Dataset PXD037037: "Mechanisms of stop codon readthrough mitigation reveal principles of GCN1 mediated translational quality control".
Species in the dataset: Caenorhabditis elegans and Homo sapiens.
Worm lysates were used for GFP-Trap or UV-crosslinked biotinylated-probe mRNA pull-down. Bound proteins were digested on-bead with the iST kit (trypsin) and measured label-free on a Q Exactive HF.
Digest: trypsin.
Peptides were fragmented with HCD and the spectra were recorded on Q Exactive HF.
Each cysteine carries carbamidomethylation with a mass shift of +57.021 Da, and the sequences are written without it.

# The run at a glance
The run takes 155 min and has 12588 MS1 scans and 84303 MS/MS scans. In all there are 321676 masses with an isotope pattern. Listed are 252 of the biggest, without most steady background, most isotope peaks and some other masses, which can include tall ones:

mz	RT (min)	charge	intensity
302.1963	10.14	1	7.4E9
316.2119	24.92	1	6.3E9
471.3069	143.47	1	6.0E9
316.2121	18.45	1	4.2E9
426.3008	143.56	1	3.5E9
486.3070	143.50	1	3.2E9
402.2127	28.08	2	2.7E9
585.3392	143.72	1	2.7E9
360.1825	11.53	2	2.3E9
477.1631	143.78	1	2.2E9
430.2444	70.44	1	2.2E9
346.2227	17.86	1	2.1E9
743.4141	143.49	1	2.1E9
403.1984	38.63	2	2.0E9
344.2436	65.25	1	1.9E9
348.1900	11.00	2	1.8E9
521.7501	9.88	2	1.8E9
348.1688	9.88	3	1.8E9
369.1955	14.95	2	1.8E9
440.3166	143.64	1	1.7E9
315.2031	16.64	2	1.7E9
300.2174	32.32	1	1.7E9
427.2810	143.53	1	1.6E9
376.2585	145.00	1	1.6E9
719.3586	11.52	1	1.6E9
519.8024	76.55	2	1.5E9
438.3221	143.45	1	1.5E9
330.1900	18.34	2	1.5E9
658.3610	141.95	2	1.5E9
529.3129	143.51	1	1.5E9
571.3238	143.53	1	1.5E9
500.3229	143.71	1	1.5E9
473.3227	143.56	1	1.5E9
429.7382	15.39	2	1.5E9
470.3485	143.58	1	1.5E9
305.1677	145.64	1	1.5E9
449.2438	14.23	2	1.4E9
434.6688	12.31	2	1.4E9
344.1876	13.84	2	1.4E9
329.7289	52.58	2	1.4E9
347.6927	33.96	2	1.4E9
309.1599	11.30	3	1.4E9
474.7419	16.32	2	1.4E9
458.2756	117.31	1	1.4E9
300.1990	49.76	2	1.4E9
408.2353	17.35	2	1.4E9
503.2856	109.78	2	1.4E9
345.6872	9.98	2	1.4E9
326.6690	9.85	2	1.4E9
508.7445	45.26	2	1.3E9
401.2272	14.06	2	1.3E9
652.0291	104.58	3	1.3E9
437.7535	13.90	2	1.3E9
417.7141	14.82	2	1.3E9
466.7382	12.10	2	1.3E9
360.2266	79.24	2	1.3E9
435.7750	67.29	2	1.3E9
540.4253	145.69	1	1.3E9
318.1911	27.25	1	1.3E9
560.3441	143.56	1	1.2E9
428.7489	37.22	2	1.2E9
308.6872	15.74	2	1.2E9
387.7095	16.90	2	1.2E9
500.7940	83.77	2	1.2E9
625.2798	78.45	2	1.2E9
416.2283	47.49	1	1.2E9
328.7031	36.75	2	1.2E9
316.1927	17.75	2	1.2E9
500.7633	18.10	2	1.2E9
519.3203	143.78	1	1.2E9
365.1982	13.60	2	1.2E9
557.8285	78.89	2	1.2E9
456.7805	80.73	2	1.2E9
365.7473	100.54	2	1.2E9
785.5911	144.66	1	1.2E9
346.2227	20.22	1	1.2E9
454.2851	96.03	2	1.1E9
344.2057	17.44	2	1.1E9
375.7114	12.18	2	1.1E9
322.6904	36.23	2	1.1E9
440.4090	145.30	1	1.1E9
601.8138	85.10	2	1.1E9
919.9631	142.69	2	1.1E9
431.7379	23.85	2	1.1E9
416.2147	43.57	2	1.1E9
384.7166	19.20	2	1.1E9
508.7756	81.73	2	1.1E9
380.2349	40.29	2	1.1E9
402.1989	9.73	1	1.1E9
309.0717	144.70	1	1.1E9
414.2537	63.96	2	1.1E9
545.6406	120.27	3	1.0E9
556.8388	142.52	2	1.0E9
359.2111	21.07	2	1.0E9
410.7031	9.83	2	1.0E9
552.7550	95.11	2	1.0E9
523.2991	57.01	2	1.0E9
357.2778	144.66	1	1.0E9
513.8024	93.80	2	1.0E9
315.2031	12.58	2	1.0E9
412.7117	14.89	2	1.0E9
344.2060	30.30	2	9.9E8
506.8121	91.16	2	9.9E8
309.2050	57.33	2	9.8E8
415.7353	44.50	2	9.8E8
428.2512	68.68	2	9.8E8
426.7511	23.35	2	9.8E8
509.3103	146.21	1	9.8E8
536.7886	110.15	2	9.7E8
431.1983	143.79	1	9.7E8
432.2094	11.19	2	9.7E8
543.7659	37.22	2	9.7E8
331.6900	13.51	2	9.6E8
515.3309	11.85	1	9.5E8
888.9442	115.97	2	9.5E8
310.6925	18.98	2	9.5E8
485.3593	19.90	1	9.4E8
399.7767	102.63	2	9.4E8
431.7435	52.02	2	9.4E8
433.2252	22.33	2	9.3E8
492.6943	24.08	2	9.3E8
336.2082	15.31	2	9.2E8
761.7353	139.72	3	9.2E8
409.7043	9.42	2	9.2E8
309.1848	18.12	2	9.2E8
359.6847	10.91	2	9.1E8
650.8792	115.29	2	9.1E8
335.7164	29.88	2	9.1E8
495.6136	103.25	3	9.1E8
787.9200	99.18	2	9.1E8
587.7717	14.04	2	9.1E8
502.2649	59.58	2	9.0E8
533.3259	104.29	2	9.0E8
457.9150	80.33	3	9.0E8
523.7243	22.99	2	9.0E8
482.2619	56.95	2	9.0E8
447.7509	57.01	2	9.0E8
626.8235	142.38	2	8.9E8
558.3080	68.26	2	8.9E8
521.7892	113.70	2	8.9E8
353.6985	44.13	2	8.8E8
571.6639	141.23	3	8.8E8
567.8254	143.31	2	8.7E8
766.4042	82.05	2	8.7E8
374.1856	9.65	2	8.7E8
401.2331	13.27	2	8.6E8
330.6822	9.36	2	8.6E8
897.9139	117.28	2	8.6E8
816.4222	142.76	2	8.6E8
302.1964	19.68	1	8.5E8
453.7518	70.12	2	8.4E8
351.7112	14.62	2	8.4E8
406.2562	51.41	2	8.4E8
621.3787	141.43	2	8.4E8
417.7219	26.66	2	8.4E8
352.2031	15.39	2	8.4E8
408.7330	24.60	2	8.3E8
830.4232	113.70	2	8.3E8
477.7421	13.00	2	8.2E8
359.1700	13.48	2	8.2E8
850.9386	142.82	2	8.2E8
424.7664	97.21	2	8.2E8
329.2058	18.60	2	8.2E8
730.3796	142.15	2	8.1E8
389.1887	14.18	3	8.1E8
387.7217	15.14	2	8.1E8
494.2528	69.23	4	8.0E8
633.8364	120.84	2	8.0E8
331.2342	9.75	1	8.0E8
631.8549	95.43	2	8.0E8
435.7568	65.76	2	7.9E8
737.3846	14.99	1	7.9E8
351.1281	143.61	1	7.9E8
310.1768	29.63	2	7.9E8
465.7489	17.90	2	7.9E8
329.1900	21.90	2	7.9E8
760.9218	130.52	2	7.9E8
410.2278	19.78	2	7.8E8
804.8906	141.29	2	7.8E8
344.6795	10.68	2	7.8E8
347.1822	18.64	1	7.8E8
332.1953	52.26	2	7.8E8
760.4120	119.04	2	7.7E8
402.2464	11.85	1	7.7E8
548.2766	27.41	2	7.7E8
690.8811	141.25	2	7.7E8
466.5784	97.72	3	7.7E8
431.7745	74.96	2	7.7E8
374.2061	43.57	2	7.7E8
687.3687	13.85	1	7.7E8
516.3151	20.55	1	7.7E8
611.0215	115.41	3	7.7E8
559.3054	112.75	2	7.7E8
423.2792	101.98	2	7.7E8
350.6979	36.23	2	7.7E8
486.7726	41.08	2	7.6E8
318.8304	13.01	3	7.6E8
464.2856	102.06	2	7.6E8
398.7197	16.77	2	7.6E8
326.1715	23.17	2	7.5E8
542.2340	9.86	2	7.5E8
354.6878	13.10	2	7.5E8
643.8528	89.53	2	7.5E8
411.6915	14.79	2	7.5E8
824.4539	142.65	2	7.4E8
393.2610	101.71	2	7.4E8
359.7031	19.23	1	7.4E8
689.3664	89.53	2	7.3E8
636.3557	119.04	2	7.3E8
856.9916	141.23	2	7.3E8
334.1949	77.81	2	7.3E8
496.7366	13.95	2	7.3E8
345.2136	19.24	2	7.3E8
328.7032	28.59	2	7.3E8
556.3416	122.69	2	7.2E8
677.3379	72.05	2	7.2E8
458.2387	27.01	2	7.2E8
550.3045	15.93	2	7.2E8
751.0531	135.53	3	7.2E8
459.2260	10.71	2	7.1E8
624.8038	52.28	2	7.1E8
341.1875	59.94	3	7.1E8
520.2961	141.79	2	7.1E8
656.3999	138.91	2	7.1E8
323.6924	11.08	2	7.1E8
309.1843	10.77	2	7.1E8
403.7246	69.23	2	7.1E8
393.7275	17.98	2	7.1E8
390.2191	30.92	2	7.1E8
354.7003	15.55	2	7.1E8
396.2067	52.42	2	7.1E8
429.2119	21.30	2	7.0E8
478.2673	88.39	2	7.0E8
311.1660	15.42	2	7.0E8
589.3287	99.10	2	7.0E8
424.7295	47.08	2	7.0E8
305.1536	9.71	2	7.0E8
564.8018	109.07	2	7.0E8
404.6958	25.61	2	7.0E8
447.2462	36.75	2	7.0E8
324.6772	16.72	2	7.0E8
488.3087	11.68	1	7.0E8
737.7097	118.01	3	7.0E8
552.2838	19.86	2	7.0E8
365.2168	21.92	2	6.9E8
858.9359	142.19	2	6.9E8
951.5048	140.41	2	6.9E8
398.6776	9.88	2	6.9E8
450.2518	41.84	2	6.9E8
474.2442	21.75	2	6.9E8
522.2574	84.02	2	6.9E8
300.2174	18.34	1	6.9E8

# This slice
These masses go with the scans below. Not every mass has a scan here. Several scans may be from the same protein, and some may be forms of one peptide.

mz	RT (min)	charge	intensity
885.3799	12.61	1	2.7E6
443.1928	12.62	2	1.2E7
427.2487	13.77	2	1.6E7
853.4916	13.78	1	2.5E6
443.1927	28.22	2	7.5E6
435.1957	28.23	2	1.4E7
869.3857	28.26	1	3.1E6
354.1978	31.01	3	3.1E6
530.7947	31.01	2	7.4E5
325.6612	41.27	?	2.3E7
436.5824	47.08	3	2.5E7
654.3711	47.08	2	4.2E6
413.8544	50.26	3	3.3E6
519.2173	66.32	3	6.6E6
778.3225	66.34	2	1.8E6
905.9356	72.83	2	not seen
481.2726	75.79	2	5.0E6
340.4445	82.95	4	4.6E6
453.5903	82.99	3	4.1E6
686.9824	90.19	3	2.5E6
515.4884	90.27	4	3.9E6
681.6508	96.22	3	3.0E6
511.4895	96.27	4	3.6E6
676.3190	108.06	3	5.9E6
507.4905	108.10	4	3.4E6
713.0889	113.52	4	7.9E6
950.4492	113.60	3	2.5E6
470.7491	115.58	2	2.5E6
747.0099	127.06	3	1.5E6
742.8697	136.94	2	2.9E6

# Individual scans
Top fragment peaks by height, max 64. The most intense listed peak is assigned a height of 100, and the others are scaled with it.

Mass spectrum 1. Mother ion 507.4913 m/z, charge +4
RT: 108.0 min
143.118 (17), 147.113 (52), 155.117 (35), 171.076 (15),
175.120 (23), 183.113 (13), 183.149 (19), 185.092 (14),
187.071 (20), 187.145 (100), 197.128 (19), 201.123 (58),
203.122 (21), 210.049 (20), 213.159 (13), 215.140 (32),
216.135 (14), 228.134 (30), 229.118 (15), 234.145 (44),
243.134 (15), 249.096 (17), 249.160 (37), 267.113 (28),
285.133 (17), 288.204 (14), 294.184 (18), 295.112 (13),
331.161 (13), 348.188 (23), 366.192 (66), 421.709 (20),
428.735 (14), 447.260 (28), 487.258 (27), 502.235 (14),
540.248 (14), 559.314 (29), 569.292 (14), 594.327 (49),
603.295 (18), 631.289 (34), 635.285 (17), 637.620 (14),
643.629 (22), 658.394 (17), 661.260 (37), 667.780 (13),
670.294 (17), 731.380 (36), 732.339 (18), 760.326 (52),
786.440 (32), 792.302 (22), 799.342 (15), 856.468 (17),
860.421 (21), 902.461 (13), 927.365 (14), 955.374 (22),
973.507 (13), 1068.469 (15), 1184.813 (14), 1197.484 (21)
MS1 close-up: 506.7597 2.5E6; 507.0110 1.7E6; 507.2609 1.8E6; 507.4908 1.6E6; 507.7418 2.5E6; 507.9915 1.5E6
ID: VMRDEEMYLEHFVNSK
Confidence: 0.99
Source protein: adenosine deaminase (adah-1, H2KYI5)
Annotated peaks:
- 147.113: y1
- 234.145: y2
- 348.188: y3
- 447.260: y4
- 594.327: y5
- 731.380: y6
- 366.192: y6^2
- 860.421: y7
- 973.507: y8
- 487.258: y8^2
- 502.235: b4
- 631.289: b5
- 760.326: b6
- 216.135: y2-18
- 331.161: y3-17
- 421.709: y7-18^2
- 203.122: a2
- 603.295: a5

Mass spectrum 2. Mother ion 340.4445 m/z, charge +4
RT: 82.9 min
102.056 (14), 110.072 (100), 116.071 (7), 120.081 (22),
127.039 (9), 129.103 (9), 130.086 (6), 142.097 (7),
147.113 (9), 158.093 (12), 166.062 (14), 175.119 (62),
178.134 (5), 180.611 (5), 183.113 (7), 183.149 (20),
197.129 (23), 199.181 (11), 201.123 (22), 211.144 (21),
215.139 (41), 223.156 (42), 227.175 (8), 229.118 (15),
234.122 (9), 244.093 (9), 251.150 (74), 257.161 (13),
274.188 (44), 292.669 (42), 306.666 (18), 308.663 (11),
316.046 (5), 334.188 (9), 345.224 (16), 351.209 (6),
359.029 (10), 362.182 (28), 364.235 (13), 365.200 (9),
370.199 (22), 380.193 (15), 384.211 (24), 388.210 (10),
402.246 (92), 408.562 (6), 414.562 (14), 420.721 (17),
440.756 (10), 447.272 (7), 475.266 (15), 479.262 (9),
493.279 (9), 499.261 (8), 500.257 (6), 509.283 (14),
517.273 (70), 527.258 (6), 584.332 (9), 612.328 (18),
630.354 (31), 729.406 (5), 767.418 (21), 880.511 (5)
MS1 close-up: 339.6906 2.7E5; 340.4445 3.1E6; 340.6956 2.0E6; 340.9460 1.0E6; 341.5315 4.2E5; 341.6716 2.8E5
ID: VELHLHLDGAVR
Confidence: 0.99
Source protein: adenosine deaminase (adah-1, H2KYI5)
Annotated peaks:
- 175.119: y1
- 274.188: y2
- 345.224: y3
- 402.246: y4
- 517.273: y5
- 630.354: y6
- 767.418: y7
- 384.211: y7^2
- 880.511: y8
- 440.756: y8^2
- 509.283: y9^2
- 229.118: b2
- 479.262: b4
- 729.406: b6
- 158.093: y1-17
- 257.161: y2-17
- 499.261: y5-18
- 201.123: a2
- 223.156: internal LH-28
- 244.093: internal DGA
- 251.150: internal LH
- 362.182: internal ELH-18
- 364.235: internal LHL
- 380.193: internal ELH
- 388.210: internal HLH
- 493.279: internal ELHL
- 102.056: immonium E
- 110.072: immonium H

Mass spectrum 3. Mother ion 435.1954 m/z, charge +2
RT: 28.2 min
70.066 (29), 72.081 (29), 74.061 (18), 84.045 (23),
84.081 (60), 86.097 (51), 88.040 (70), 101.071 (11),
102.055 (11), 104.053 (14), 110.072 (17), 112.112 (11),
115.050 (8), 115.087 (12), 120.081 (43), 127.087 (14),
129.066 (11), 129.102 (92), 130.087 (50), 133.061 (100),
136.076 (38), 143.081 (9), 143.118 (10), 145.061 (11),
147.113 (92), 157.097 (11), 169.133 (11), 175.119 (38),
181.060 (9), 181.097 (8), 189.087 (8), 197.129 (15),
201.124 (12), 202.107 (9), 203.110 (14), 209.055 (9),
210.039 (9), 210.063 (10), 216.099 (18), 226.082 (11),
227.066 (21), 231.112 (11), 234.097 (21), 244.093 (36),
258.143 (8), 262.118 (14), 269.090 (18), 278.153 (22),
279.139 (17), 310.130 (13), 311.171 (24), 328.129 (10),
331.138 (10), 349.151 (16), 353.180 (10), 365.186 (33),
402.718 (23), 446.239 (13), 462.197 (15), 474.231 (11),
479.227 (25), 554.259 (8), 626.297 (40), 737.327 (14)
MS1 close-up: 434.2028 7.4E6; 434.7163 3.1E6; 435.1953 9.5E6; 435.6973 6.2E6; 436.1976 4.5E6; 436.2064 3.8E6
ID: NEFNAM(ox)K
Confidence: 0.85
Source protein: Protein-tyrosine phosphatase (C33H5.16, Q18415)
Annotated peaks:
- 147.113: y1
- 365.186: y3
- 479.227: y4
- 626.297: y5
- 244.093: b2
- 129.102: y1-18
- 130.087: y1-17
- 462.197: y4-17
- 737.327: y6-18
- 226.082: b2-18
- 227.066: b2-17
- 216.099: a2
- 84.045: immonium E-18
- 84.081: immonium K-17
- 102.055: immonium E
- 104.053: immonium M
- 120.081: immonium F

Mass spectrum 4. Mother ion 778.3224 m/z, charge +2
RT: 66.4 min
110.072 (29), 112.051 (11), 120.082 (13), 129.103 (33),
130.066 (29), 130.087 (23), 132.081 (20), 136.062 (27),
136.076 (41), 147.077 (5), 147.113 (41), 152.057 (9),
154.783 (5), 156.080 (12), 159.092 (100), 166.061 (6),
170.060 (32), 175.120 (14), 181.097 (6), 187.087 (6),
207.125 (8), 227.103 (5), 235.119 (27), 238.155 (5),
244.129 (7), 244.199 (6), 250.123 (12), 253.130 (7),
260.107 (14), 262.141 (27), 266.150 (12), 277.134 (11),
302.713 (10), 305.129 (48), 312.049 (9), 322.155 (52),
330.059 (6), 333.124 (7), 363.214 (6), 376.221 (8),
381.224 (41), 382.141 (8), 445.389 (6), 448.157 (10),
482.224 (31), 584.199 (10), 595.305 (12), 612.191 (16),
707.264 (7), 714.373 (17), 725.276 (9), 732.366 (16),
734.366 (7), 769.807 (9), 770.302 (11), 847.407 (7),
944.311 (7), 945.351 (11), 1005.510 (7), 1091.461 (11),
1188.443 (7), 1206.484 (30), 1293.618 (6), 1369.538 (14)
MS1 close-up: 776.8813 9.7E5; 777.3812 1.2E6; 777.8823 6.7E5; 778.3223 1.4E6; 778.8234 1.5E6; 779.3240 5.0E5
ID: WYDDEDHIGYDK
Confidence: 0.99
Source protein: Ribosome biogenesis protein BOP1 homolog (Y48B6A.1, Q9U2A9)
Annotated peaks:
- 147.113: y1
- 262.141: y2
- 482.224: y4
- 595.305: y5
- 732.366: y6
- 847.407: y7
- 1091.461: y9
- 1206.484: y10
- 1369.538: y11
- 129.103: y1-18
- 130.087: y1-17
- 244.129: y2-18
- 322.155: a2
- 769.807: precursor-17^2
- 110.072: immonium H
- 136.076: immonium Y
- 159.092: immonium W
- 770.302: precursor-17^2 13C

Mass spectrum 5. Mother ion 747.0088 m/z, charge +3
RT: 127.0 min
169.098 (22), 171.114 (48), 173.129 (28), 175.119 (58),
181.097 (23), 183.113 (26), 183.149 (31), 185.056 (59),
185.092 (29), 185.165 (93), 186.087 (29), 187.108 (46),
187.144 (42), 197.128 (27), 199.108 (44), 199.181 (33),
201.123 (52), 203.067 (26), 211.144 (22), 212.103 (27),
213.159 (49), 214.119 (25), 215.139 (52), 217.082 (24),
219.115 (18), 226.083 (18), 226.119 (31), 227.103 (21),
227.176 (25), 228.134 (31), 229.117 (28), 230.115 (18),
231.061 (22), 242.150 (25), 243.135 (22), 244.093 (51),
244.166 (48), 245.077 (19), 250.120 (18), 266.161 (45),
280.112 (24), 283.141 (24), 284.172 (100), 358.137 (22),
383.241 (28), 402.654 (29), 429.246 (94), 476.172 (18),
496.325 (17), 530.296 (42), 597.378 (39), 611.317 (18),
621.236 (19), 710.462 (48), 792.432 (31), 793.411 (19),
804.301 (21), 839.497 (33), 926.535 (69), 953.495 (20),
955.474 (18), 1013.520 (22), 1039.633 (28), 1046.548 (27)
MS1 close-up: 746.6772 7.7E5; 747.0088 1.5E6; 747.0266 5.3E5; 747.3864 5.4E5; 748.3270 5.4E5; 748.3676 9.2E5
ID: DDPTCFDNSM(ox)LSELTLVHK as its M+1 isotope
Confidence: 0.85
Competing matches: DDP(ox)TCFDNSMLSELTLVHK as its M+1 isotope (prob. 0.10)
Localization is not certain.
Source protein: adenosine deaminase (adah-1, H2KYI5)
Annotated peaks for the leading candidate:
- 284.172: y2
- 383.241: y3
- 496.325: y4
- 597.378: y5
- 710.462: y6
- 839.497: y7
- 926.535: y8
- 1039.633: y9
- 231.061: b2
- 266.161: y2-18
- 203.067: a2

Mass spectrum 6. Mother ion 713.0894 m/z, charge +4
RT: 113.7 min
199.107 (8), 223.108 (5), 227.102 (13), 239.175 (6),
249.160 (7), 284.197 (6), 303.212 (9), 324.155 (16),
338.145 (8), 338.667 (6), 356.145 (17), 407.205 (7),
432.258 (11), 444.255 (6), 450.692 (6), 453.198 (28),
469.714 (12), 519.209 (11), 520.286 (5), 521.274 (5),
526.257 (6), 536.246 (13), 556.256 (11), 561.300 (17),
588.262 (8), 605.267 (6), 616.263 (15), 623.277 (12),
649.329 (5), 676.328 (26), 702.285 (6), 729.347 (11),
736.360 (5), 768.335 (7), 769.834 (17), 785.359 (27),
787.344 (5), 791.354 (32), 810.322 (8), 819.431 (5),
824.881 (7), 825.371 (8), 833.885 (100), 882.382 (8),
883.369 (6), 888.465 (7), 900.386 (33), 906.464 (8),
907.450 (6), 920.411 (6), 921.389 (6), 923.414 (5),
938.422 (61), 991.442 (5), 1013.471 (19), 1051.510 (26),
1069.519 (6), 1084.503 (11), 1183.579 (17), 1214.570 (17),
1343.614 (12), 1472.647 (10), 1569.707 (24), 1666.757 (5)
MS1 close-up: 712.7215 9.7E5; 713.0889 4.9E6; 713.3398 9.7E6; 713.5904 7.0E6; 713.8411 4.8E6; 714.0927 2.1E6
ID: VALPTHAESYNPPEEYIFDDEERK
Confidence: 0.99
Source protein: Ribosome biogenesis protein BOP1 homolog (Y48B6A.1, Q9U2A9)
Annotated peaks:
- 303.212: y2
- 432.258: y3
- 561.300: y4
- 676.328: y5
- 338.667: y5^2
- 791.354: y6
- 938.422: y7
- 469.714: y7^2
- 1051.510: y8
- 526.257: y8^2
- 1214.570: y9
- 1343.614: y10
- 1472.647: y11
- 1569.707: y12
- 785.359: y12^2
- 1666.757: y13
- 833.885: y13^2
- 556.256: y13^3
- 284.197: b3
- 819.431: b8
- 906.464: b9
- 1069.519: b10
- 1183.579: b11
- 920.411: y7-18
- 921.389: y7-17
- 824.881: y13-18^2
- 825.371: y13-17^2
- 882.382: y14-17^2
- 888.465: b9-18
- 199.107: internal PT
- 227.102: internal PE
- 324.155: internal PPE
- 338.145: internal HAE
- 356.145: internal PEE
- 407.205: internal PTHA
- 453.198: internal PPEE
- 519.209: internal PEEY
- 536.246: internal PTHAE
- 616.263: internal PPEEY
- 623.277: internal PTHAES
- 729.347: internal PPEEYI

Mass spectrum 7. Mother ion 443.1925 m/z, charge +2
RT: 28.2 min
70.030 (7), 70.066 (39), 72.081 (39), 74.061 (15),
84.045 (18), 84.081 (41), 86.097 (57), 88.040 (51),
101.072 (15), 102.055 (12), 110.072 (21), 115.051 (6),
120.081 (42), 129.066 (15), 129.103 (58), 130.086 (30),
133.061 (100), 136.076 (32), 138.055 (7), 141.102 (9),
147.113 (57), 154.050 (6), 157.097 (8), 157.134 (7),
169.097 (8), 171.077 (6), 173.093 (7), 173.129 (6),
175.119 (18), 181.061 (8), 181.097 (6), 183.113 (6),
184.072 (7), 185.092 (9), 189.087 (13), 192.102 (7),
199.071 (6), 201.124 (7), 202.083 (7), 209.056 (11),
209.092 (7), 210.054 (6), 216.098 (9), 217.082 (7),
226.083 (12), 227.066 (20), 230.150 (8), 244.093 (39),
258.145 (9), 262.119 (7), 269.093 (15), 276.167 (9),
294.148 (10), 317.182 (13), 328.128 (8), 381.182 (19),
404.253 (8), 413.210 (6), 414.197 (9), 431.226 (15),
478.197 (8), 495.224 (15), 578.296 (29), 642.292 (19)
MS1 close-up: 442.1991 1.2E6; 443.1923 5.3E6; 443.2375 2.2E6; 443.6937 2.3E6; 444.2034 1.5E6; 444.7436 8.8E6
Compared with scan 3, this peptide measures about 15.99 Da heavier. Shared peaks include scan 3's b2 and y1. Shifted by that mass: scan 3's y3 to 381.182, y4 to 495.224, y5 to 642.292.
ID: NEFNAM(diox)K
Confidence: 0.90
Source protein: Protein-tyrosine phosphatase (C33H5.16, Q18415)
Annotated peaks:
- 147.113: y1
- 381.182: y3
- 495.224: y4
- 642.292: y5
- 244.093: b2
- 129.103: y1-18
- 130.086: y1-17
- 478.197: y4-17
- 226.083: b2-18
- 227.066: b2-17
- 216.098: a2
- 84.045: immonium E-18
- 84.081: immonium K-17
- 102.055: immonium E
- 120.081: immonium F

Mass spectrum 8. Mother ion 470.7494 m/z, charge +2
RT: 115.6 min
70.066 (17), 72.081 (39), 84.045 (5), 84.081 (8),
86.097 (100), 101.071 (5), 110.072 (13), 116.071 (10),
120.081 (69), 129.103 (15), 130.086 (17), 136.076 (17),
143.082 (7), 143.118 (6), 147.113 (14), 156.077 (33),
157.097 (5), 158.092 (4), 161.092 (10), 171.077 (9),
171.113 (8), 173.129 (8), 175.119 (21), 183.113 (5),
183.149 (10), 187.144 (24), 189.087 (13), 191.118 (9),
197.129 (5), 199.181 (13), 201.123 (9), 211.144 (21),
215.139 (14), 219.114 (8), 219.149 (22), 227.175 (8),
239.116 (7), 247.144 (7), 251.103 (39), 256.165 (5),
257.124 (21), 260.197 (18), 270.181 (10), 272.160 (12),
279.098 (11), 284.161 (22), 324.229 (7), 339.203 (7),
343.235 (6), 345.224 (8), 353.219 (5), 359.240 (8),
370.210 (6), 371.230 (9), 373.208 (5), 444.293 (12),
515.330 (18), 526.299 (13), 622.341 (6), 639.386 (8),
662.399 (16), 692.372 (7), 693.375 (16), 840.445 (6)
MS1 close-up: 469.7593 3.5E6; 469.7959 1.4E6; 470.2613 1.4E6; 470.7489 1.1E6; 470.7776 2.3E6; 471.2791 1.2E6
ID: DYFAVLGR
Confidence: 0.99
Source protein: tRNA (guanine-N(7)-)-methyltransferase non-catalytic subunit (wdr-4, Q23232)
Annotated peaks:
- 175.119: y1
- 345.224: y3
- 444.293: y4
- 515.330: y5
- 662.399: y6
- 279.098: b2
- 158.092: y1-17
- 251.103: a2
- 270.181: internal VLG
- 72.081: immonium V
- 86.097: immonium L/I
- 120.081: immonium F
- 136.076: immonium Y

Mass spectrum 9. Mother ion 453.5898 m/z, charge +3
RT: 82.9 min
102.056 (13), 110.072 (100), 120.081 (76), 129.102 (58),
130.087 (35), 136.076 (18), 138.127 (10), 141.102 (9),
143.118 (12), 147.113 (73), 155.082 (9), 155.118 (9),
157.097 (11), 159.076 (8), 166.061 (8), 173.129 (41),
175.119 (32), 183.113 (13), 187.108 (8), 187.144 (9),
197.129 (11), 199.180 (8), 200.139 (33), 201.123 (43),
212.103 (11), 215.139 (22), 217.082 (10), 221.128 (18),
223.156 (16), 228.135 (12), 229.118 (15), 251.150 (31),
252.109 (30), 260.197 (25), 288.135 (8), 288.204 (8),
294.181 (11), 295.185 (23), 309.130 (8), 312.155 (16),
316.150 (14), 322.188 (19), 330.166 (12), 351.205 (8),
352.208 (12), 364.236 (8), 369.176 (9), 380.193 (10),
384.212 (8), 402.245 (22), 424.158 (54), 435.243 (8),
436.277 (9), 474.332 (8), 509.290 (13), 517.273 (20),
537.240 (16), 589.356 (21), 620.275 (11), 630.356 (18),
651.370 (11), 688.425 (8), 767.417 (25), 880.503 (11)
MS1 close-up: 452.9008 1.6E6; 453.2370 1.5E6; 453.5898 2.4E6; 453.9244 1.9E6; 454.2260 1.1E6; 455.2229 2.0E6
The same neutral mass as scan 2, in a different charge state and at about the same time. Recurring here: scan 2's b2, y1, y4, y5, y6, y7, y7^2 and y8.
ID: VELHLHLDGAVR
Confidence: 0.99
Source protein: adenosine deaminase (adah-1, H2KYI5)
Annotated peaks:
- 175.119: y1
- 402.245: y4
- 517.273: y5
- 630.356: y6
- 767.417: y7
- 384.212: y7^2
- 880.503: y8
- 229.118: b2
- 201.123: a2
- 228.135: internal GAV
- 364.236: internal LHL
- 380.193: internal ELH
- 102.056: immonium E
- 110.072: immonium H

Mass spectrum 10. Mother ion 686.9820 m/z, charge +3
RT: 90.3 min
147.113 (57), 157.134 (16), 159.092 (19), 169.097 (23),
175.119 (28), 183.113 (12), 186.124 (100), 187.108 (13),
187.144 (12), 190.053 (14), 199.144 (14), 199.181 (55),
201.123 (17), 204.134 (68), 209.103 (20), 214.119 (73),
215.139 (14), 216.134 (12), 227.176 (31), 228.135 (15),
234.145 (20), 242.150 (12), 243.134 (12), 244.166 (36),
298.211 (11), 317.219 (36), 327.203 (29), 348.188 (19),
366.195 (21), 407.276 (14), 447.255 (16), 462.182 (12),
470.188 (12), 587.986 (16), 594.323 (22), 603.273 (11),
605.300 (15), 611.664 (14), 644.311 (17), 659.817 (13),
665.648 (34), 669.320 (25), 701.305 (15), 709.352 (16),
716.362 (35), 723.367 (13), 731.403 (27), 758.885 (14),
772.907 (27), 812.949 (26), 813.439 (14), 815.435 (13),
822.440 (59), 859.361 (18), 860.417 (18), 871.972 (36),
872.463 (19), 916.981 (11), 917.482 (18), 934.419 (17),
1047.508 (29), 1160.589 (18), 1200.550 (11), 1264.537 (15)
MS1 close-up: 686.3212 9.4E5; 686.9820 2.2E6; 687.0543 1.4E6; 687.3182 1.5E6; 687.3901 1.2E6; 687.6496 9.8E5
Against scan 1, the neutral mass is about 31.99 Da heavier. The peaks in common include scan 1's y1, y2, y3, y4, y5, y6^2 and y7.
ID: VM(ox)RDEEM(ox)YLEHFVNSK
Confidence: 0.90
Source protein: adenosine deaminase (adah-1, H2KYI5)
Annotated peaks:
- 147.113: y1
- 234.145: y2
- 348.188: y3
- 447.255: y4
- 594.323: y5
- 366.195: y6^2
- 860.417: y7
- 462.182: b7^2
- 216.134: y2-18
- 183.113: b2-64
- 859.361: b7-64
- 665.648: precursor-64^3

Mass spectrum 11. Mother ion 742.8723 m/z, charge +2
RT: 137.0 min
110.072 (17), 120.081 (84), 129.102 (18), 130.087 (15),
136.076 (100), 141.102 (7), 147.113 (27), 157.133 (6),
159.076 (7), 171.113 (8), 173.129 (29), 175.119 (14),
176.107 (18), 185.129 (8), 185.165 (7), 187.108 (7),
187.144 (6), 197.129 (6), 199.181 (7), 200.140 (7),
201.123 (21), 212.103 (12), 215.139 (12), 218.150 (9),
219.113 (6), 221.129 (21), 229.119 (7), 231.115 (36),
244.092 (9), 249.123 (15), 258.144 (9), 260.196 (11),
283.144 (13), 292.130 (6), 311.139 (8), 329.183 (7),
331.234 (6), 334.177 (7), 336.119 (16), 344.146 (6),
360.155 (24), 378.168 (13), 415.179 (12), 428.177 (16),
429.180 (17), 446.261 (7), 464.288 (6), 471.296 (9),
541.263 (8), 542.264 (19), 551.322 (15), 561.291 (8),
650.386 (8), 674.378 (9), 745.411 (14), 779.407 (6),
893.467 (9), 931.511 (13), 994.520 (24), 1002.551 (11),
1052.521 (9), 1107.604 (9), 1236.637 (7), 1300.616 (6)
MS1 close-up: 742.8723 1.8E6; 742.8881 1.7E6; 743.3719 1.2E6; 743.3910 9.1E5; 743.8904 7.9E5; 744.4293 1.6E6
ID: GDYFASVAIDDIAK
Confidence: 0.99
Source protein: Ribosome biogenesis protein BOP1 homolog (Y48B6A.1, Q9U2A9)
Annotated peaks:
- 147.113: y1
- 218.150: y2
- 331.234: y3
- 446.261: y4
- 561.291: y5
- 674.378: y6
- 745.411: y7
- 931.511: y9
- 1002.551: y10
- 336.119: b3
- 129.102: y1-18
- 130.087: y1-17
- 200.140: y2-18
- 201.123: y2-17
- 258.144: internal ASV
- 329.183: internal ASVA
- 344.146: internal IDD
- 120.081: immonium F
- 136.076: immonium Y
Probably co-isolated: FTEITNEVSGFIK, charge 2, m/z 742.89; its peaks: b2 249.123, y2 260.196, b3 378.168, y4 464.288, y5 551.322, y6 650.386, y8 893.467, y9 994.520, y10 1107.604

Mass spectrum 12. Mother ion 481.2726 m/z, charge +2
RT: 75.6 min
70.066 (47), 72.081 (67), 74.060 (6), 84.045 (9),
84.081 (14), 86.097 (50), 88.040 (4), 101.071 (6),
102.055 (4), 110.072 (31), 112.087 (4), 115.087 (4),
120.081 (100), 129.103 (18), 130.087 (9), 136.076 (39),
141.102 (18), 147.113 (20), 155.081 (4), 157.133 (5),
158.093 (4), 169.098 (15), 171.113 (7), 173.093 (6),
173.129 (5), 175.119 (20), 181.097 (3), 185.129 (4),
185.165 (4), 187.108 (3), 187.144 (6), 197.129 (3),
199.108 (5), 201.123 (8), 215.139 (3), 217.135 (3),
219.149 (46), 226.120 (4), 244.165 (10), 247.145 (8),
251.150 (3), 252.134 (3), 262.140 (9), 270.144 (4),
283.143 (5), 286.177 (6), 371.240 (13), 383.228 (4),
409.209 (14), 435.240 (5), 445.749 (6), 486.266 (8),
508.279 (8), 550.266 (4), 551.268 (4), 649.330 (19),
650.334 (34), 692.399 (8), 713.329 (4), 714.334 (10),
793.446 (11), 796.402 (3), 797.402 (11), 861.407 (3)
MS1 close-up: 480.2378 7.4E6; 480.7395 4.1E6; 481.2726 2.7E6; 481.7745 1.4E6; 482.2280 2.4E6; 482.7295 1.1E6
ID: APTAIVFDK
Confidence: 0.99
Source protein: tRNA (guanine-N(7)-)-methyltransferase non-catalytic subunit (wdr-4, Q23232)
Annotated peaks:
- 147.113: y1
- 262.140: y2
- 409.209: y3
- 508.279: y4
- 692.399: y6
- 793.446: y7
- 445.749: y8^2
- 169.098: b2
- 270.144: b3
- 129.103: y1-18
- 130.087: y1-17
- 252.134: b3-18
- 141.102: a2
- 155.081: internal TA-18
- 157.133: internal AI-28
- 171.113: internal PT-28
- 173.093: internal TA
- 181.097: internal PT-18
- 185.129: internal AI
- 199.108: internal PT
- 219.149: internal VF-28
- 247.145: internal VF
- 286.177: internal TAI
- 383.228: internal PTAI
- 70.066: immonium P
- 72.081: immonium V
- 74.060: immonium T
- 84.081: immonium K-17
- 86.097: immonium L/I
- 88.040: immonium D
- 120.081: immonium F

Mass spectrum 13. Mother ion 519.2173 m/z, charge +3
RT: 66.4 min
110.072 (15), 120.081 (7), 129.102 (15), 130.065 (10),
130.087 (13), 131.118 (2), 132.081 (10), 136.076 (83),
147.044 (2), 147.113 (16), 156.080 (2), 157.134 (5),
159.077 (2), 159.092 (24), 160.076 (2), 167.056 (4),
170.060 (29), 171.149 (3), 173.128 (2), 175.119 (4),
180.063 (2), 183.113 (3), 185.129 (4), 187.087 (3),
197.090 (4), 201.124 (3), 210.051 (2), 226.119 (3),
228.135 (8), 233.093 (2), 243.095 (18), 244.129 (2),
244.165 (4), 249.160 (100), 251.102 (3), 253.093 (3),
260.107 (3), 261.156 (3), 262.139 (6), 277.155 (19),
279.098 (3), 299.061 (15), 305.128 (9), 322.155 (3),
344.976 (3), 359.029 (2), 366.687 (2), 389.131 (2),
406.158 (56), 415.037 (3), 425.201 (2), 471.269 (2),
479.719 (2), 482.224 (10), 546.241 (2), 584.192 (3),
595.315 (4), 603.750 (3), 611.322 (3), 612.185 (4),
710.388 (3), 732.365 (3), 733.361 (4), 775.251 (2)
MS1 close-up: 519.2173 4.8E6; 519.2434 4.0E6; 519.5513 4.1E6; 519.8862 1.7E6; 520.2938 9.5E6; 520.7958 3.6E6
The same neutral mass as scan 4, in a different charge state and at about the same time. The peaks in common include that scan's y1, y2, y4, y5 and y6.
ID: WYDDEDHIGYDK
Confidence: 0.99
Source protein: Ribosome biogenesis protein BOP1 homolog (Y48B6A.1, Q9U2A9)
Annotated peaks:
- 147.113: y1
- 262.139: y2
- 425.201: y3
- 482.224: y4
- 595.315: y5
- 732.365: y6
- 366.687: y6^2
- 546.241: y9^2
- 603.750: y10^2
- 129.102: y1-18
- 130.087: y1-17
- 244.129: y2-18
- 479.719: y8-18^2
- 322.155: a2
- 110.072: immonium H
- 136.076: immonium Y
- 159.092: immonium W

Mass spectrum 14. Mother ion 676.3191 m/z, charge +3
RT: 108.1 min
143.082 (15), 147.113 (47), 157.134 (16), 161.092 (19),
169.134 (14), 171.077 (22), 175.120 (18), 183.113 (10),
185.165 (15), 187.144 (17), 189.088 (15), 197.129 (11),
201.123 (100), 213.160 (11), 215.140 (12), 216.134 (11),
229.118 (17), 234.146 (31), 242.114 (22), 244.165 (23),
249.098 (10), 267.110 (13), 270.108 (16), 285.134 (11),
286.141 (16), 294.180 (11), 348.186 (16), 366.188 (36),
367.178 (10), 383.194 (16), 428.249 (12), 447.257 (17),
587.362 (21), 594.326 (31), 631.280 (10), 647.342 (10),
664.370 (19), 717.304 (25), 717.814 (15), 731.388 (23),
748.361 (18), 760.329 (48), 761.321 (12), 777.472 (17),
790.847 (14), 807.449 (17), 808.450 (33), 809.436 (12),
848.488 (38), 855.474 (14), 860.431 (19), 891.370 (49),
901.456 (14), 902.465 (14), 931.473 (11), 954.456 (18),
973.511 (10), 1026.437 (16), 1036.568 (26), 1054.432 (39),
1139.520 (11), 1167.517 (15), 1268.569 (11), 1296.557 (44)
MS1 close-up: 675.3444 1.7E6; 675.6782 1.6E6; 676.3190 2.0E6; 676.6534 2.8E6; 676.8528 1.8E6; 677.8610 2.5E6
The same neutral mass as scan 1, at another charge and at about the same time. The peaks in common include that scan's y1, y2, y3, y4, y5, y6, y7 and y8.
ID: VMRDEEMYLEHFVNSK
Confidence: 0.99
Source protein: adenosine deaminase (adah-1, H2KYI5)
Annotated peaks:
- 147.113: y1
- 234.146: y2
- 348.186: y3
- 447.257: y4
- 594.326: y5
- 731.388: y6
- 860.431: y7
- 973.511: y8
- 631.280: b5
- 760.329: b6
- 891.370: b7
- 1054.432: b8
- 1167.517: b9
- 1296.557: b10
- 717.304: b11^2
- 790.847: b12^2
- 216.134: y2-18
- 1026.437: a8
- 1139.520: a9
- 1268.569: a10

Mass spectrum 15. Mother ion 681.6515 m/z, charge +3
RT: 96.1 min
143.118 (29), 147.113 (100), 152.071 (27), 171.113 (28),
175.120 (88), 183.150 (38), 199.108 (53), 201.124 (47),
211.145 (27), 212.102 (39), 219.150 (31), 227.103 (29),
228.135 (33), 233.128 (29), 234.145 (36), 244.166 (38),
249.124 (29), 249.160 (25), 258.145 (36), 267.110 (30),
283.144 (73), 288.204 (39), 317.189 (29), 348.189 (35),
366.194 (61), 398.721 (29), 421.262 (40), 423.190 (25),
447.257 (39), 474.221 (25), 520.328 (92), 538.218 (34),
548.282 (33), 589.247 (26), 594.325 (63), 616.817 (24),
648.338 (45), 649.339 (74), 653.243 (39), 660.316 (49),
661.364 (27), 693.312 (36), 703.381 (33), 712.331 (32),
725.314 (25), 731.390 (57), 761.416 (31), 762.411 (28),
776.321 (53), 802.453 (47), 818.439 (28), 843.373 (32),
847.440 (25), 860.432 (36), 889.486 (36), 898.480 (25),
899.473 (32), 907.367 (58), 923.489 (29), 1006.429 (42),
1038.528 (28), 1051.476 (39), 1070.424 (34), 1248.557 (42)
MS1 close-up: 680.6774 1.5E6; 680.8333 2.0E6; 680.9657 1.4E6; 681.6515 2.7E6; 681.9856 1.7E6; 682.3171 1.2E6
Compared with scan 10, the neutral mass is about 15.99 Da lighter. The peaks in common include scan 10's y1, y2, y3, y4, y5, y6^2 and y7.
ID: VM(ox)RDEEMYLEHFVNSK
Confidence: 0.95
Source protein: adenosine deaminase (adah-1, H2KYI5)
Annotated peaks:
- 147.113: y1
- 234.145: y2
- 348.189: y3
- 447.257: y4
- 594.325: y5
- 731.390: y6
- 366.194: y6^2
- 860.432: y7
- 776.321: b6
- 907.367: b7
- 1070.424: b8
- 725.314: b11^2
- 712.331: b6-64
- 843.373: b7-64
- 1006.429: b8-64
- 1248.557: b10-64
- 660.316: precursor-64^3

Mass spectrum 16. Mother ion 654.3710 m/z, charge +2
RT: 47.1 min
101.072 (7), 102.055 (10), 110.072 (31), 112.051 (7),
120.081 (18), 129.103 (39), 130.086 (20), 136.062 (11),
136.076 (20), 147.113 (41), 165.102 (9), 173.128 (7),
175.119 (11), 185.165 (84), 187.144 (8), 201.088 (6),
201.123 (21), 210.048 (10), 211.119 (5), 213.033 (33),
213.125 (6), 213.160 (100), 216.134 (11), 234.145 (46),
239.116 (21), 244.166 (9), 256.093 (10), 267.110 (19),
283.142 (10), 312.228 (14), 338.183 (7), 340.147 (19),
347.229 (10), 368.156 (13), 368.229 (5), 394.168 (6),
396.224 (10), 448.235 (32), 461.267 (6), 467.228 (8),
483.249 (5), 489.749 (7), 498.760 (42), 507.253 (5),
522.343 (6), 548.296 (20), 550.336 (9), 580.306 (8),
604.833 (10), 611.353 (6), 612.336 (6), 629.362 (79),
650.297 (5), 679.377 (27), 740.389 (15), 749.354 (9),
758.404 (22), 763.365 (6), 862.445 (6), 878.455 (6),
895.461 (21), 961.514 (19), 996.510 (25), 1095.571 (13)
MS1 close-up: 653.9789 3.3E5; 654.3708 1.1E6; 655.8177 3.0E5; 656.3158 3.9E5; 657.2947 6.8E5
ID: VLVTHEPANLSK
Confidence: 0.99
Source protein: adenosine deaminase (adah-1, H2KYI5)
Annotated peaks:
- 147.113: y1
- 234.145: y2
- 347.229: y3
- 461.267: y4
- 629.362: y6
- 758.404: y7
- 895.461: y8
- 448.235: y8^2
- 996.510: y9
- 498.760: y9^2
- 1095.571: y10
- 548.296: y10^2
- 604.833: y11^2
- 213.160: b2
- 312.228: b3
- 550.336: b5
- 679.377: b6
- 961.514: b9
- 129.103: y1-18
- 130.086: y1-17
- 216.134: y2-18
- 611.353: y6-18
- 612.336: y6-17
- 740.389: y7-18
- 489.749: y9-18^2
- 185.165: a2
- 522.343: a5
- 173.128: internal VT-28
- 201.123: internal VT
- 211.119: internal TH-28
- 239.116: internal TH
- 267.110: internal HE
- 283.142: internal PAN
- 338.183: internal VTH
- 368.156: internal THE
- 396.224: internal PANL
- 467.228: internal VTHE
- 102.055: immonium E
- 110.072: immonium H

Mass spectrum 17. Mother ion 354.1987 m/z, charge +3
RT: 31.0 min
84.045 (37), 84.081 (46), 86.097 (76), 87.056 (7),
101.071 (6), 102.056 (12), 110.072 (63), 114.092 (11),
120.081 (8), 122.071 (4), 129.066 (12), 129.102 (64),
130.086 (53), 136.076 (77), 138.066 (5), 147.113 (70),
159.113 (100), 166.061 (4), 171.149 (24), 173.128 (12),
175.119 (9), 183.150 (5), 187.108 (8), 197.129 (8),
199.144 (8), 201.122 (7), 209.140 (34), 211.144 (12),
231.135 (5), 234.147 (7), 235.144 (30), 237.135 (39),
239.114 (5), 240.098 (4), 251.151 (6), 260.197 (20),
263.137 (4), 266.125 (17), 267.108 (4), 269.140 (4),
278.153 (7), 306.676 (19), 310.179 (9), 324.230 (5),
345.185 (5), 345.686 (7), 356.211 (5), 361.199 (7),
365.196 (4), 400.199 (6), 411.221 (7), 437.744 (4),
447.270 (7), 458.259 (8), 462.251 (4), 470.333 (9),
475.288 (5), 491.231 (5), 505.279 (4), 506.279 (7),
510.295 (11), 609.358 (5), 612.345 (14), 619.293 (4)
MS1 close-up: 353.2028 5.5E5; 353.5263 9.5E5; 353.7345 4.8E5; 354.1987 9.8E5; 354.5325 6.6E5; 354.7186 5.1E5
ID: SVYVHQLSK
Confidence: 0.99
Source protein: Ribosome biogenesis protein BOP1 homolog (Y48B6A.1, Q9U2A9)
Annotated peaks:
- 147.113: y1
- 234.147: y2
- 475.288: y4
- 612.345: y5
- 306.676: y5^2
- 356.211: y6^2
- 437.744: y7^2
- 187.108: b2
- 129.102: y1-18
- 130.086: y1-17
- 458.259: y4-17
- 159.113: a2
- 173.128: internal LS-28
- 201.122: internal LS
- 209.140: internal VH-28
- 235.144: internal VY-28
- 237.135: internal VH
- 263.137: internal VY
- 266.125: internal HQ
- 365.196: internal VHQ
- 400.199: internal YVH
- 84.045: immonium Q-17
- 84.081: immonium K-17
- 86.097: immonium L/I
- 101.071: immonium Q
- 110.072: immonium H
- 136.076: immonium Y

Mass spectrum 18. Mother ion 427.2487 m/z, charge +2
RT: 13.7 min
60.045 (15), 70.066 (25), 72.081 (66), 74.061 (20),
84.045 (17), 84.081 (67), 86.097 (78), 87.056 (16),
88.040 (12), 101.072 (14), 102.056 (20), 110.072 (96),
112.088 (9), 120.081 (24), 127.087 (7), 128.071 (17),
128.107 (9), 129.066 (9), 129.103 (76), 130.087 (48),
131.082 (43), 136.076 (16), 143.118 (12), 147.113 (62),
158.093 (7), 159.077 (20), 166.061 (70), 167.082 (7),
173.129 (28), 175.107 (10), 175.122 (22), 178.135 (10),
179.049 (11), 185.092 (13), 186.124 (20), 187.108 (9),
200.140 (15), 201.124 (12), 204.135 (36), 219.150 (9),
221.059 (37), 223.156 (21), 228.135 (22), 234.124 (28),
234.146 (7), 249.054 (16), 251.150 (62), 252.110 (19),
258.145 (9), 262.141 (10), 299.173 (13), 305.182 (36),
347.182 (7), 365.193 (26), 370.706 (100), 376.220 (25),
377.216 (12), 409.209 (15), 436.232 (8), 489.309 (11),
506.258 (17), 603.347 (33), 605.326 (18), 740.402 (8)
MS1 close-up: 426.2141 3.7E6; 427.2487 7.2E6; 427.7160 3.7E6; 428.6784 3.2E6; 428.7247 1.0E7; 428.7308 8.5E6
ID: IHNIATGK
Confidence: 0.99
Source protein: Ribosome biogenesis protein BOP1 homolog (Y48B6A.1, Q9U2A9)
Annotated peaks:
- 147.113: y1
- 204.135: y2
- 305.182: y3
- 376.220: y4
- 489.309: y5
- 603.347: y6
- 740.402: y7
- 370.706: y7^2
- 251.150: b2
- 365.193: b3
- 129.103: y1-18
- 130.087: y1-17
- 186.124: y2-18
- 187.108: y2-17
- 347.182: b3-18
- 223.156: a2
- 131.082: internal TG-28
- 159.077: internal TG
- 200.140: internal NI-28
- 228.135: internal NI
- 252.110: internal HN
- 299.173: internal NIA
- 436.232: internal HNIA
- 74.061: immonium T
- 84.081: immonium K-17
- 86.097: immonium L/I
- 87.056: immonium N
- 110.072: immonium H

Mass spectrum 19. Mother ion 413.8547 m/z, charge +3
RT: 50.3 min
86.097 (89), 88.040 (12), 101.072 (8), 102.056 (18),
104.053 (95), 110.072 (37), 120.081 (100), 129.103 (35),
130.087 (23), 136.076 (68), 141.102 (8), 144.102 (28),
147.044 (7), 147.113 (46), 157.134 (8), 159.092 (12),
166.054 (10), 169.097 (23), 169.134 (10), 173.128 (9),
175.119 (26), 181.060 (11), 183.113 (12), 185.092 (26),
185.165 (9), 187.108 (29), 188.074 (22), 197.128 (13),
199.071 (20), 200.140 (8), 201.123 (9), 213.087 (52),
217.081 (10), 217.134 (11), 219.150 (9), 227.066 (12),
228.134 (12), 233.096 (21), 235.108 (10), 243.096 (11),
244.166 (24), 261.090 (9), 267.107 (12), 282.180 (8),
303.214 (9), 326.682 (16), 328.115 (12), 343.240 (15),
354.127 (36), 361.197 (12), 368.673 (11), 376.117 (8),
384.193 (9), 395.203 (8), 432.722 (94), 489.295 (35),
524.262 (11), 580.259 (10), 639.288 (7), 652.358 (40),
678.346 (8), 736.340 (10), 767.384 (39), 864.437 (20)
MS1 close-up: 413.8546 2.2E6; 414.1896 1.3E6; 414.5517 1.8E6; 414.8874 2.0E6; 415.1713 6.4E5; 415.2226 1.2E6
ID: MEDPDYWRK
Confidence: 0.99
Source protein: Ribosome biogenesis protein BOP1 homolog (Y48B6A.1, Q9U2A9)
Annotated peaks:
- 147.113: y1
- 303.214: y2
- 489.295: y3
- 652.358: y4
- 326.682: y4^2
- 767.384: y5
- 384.193: y5^2
- 864.437: y6
- 432.722: y6^2
- 261.090: b2
- 376.117: b3
- 129.103: y1-18
- 130.087: y1-17
- 233.096: a2
- 328.115: internal DPD
- 88.040: immonium D
- 102.056: immonium E
- 104.053: immonium M
- 136.076: immonium Y
- 159.092: immonium W

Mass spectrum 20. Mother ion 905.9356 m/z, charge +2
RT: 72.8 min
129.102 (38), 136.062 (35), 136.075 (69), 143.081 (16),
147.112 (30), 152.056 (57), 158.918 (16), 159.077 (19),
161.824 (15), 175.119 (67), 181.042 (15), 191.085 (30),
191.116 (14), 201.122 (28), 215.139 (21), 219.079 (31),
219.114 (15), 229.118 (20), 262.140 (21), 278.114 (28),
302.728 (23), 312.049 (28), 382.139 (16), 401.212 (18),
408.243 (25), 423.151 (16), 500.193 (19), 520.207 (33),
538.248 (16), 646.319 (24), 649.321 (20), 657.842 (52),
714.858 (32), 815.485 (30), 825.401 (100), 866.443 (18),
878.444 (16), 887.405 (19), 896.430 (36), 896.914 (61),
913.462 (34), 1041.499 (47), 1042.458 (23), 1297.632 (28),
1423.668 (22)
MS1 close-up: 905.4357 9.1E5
ID: unidentified

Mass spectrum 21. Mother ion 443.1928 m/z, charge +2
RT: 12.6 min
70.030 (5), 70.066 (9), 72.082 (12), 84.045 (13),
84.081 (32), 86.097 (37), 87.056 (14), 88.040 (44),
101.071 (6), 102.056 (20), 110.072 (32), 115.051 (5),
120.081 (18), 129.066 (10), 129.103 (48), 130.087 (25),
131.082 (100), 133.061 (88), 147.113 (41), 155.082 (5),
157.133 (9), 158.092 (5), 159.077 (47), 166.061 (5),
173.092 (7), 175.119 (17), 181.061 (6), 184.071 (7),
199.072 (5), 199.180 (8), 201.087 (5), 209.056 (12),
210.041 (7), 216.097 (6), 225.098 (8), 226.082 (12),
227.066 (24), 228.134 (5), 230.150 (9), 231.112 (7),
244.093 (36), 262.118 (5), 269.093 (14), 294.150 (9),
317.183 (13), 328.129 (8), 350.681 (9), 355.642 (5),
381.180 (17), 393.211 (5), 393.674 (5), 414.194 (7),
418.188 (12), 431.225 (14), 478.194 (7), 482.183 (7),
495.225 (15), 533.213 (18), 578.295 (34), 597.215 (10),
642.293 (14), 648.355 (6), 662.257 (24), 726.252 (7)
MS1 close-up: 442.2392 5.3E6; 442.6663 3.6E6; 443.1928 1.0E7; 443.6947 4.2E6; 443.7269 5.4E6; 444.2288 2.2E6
The same precursor as scan 7, but 16 min earlier. Recurring here: that scan's b2, y1, y3, y4 and y5.
ID: NEFNAM(diox)K
Confidence: 0.90
Source protein: Protein-tyrosine phosphatase (C33H5.16, Q18415)
Annotated peaks:
- 147.113: y1
- 381.180: y3
- 495.225: y4
- 642.293: y5
- 244.093: b2
- 129.103: y1-18
- 130.087: y1-17
- 478.194: y4-17
- 226.082: b2-18
- 227.066: b2-17
- 87.056: a1
- 216.097: a2
- 84.045: immonium E-18
- 84.081: immonium K-17
- 102.056: immonium E
- 120.081: immonium F

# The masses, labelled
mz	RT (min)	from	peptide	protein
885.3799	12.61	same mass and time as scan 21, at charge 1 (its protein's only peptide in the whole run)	NEFNAM(diox)K	C33H5.16 (rests on one peptide)
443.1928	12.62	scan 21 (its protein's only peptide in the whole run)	NEFNAM(diox)K	C33H5.16 (rests on one peptide)
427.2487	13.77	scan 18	IHNIATGK	Y48B6A.1
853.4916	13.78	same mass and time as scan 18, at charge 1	IHNIATGK	Y48B6A.1
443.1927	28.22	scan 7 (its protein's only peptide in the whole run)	NEFNAM(diox)K	C33H5.16 (rests on one peptide)
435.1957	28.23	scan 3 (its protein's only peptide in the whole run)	NEFNAM(ox)K	C33H5.16 (rests on one peptide)
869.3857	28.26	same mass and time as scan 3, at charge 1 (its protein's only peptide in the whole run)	NEFNAM(ox)K	C33H5.16 (rests on one peptide)
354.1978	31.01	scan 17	SVYVHQLSK	Y48B6A.1
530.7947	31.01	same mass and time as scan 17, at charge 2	SVYVHQLSK	Y48B6A.1
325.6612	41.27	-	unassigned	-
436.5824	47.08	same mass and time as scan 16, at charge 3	VLVTHEPANLSK	adah-1
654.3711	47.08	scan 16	VLVTHEPANLSK	adah-1
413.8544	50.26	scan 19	MEDPDYWRK	Y48B6A.1
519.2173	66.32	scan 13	WYDDEDHIGYDK	Y48B6A.1
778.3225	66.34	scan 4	WYDDEDHIGYDK	Y48B6A.1
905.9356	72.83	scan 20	unassigned	-
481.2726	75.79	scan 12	APTAIVFDK	wdr-4
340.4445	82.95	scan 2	VELHLHLDGAVR	adah-1
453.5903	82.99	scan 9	VELHLHLDGAVR	adah-1
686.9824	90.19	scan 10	VM(ox)RDEEM(ox)YLEHFVNSK	adah-1
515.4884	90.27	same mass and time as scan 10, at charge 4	VM(ox)RDEEM(ox)YLEHFVNSK	adah-1
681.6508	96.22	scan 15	VM(ox)RDEEMYLEHFVNSK	adah-1
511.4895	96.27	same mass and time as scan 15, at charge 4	VM(ox)RDEEMYLEHFVNSK	adah-1
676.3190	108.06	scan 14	VMRDEEMYLEHFVNSK	adah-1
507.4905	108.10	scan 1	VMRDEEMYLEHFVNSK	adah-1
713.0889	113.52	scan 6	VALPTHAESYNPPEEYIFDDEERK	Y48B6A.1
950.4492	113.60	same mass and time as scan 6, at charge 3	VALPTHAESYNPPEEYIFDDEERK	Y48B6A.1
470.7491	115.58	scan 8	DYFAVLGR	wdr-4
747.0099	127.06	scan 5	DDPTCFDNSM(ox)LSELTLVHK as its M+1 isotope (site uncertain)	adah-1
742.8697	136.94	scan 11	GDYFASVAIDDIAK	Y48B6A.1

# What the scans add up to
- Scans 1, 2, 5, 9, 10, 14, 15 and 16: 4 peptides of adenosine deaminase (adah-1, H2KYI5). These scans cover residues 52-63, 90-101, 275-290 and 331-349 of its 391 residues.
- Scans 4, 6, 11, 13, 17, 18 and 19: 6 peptides of Ribosome biogenesis protein BOP1 homolog (Y48B6A.1, Q9U2A9). These scans cover residues 70-81, 102-110, 130-137, 236-259 and 472-494 of its 674 residues.
- Scans 8 and 12: 2 peptides of tRNA (guanine-N(7)-)-methyltransferase non-catalytic subunit (wdr-4, Q23232). These scans cover residues 116-124 and 298-305 of its 388 residues.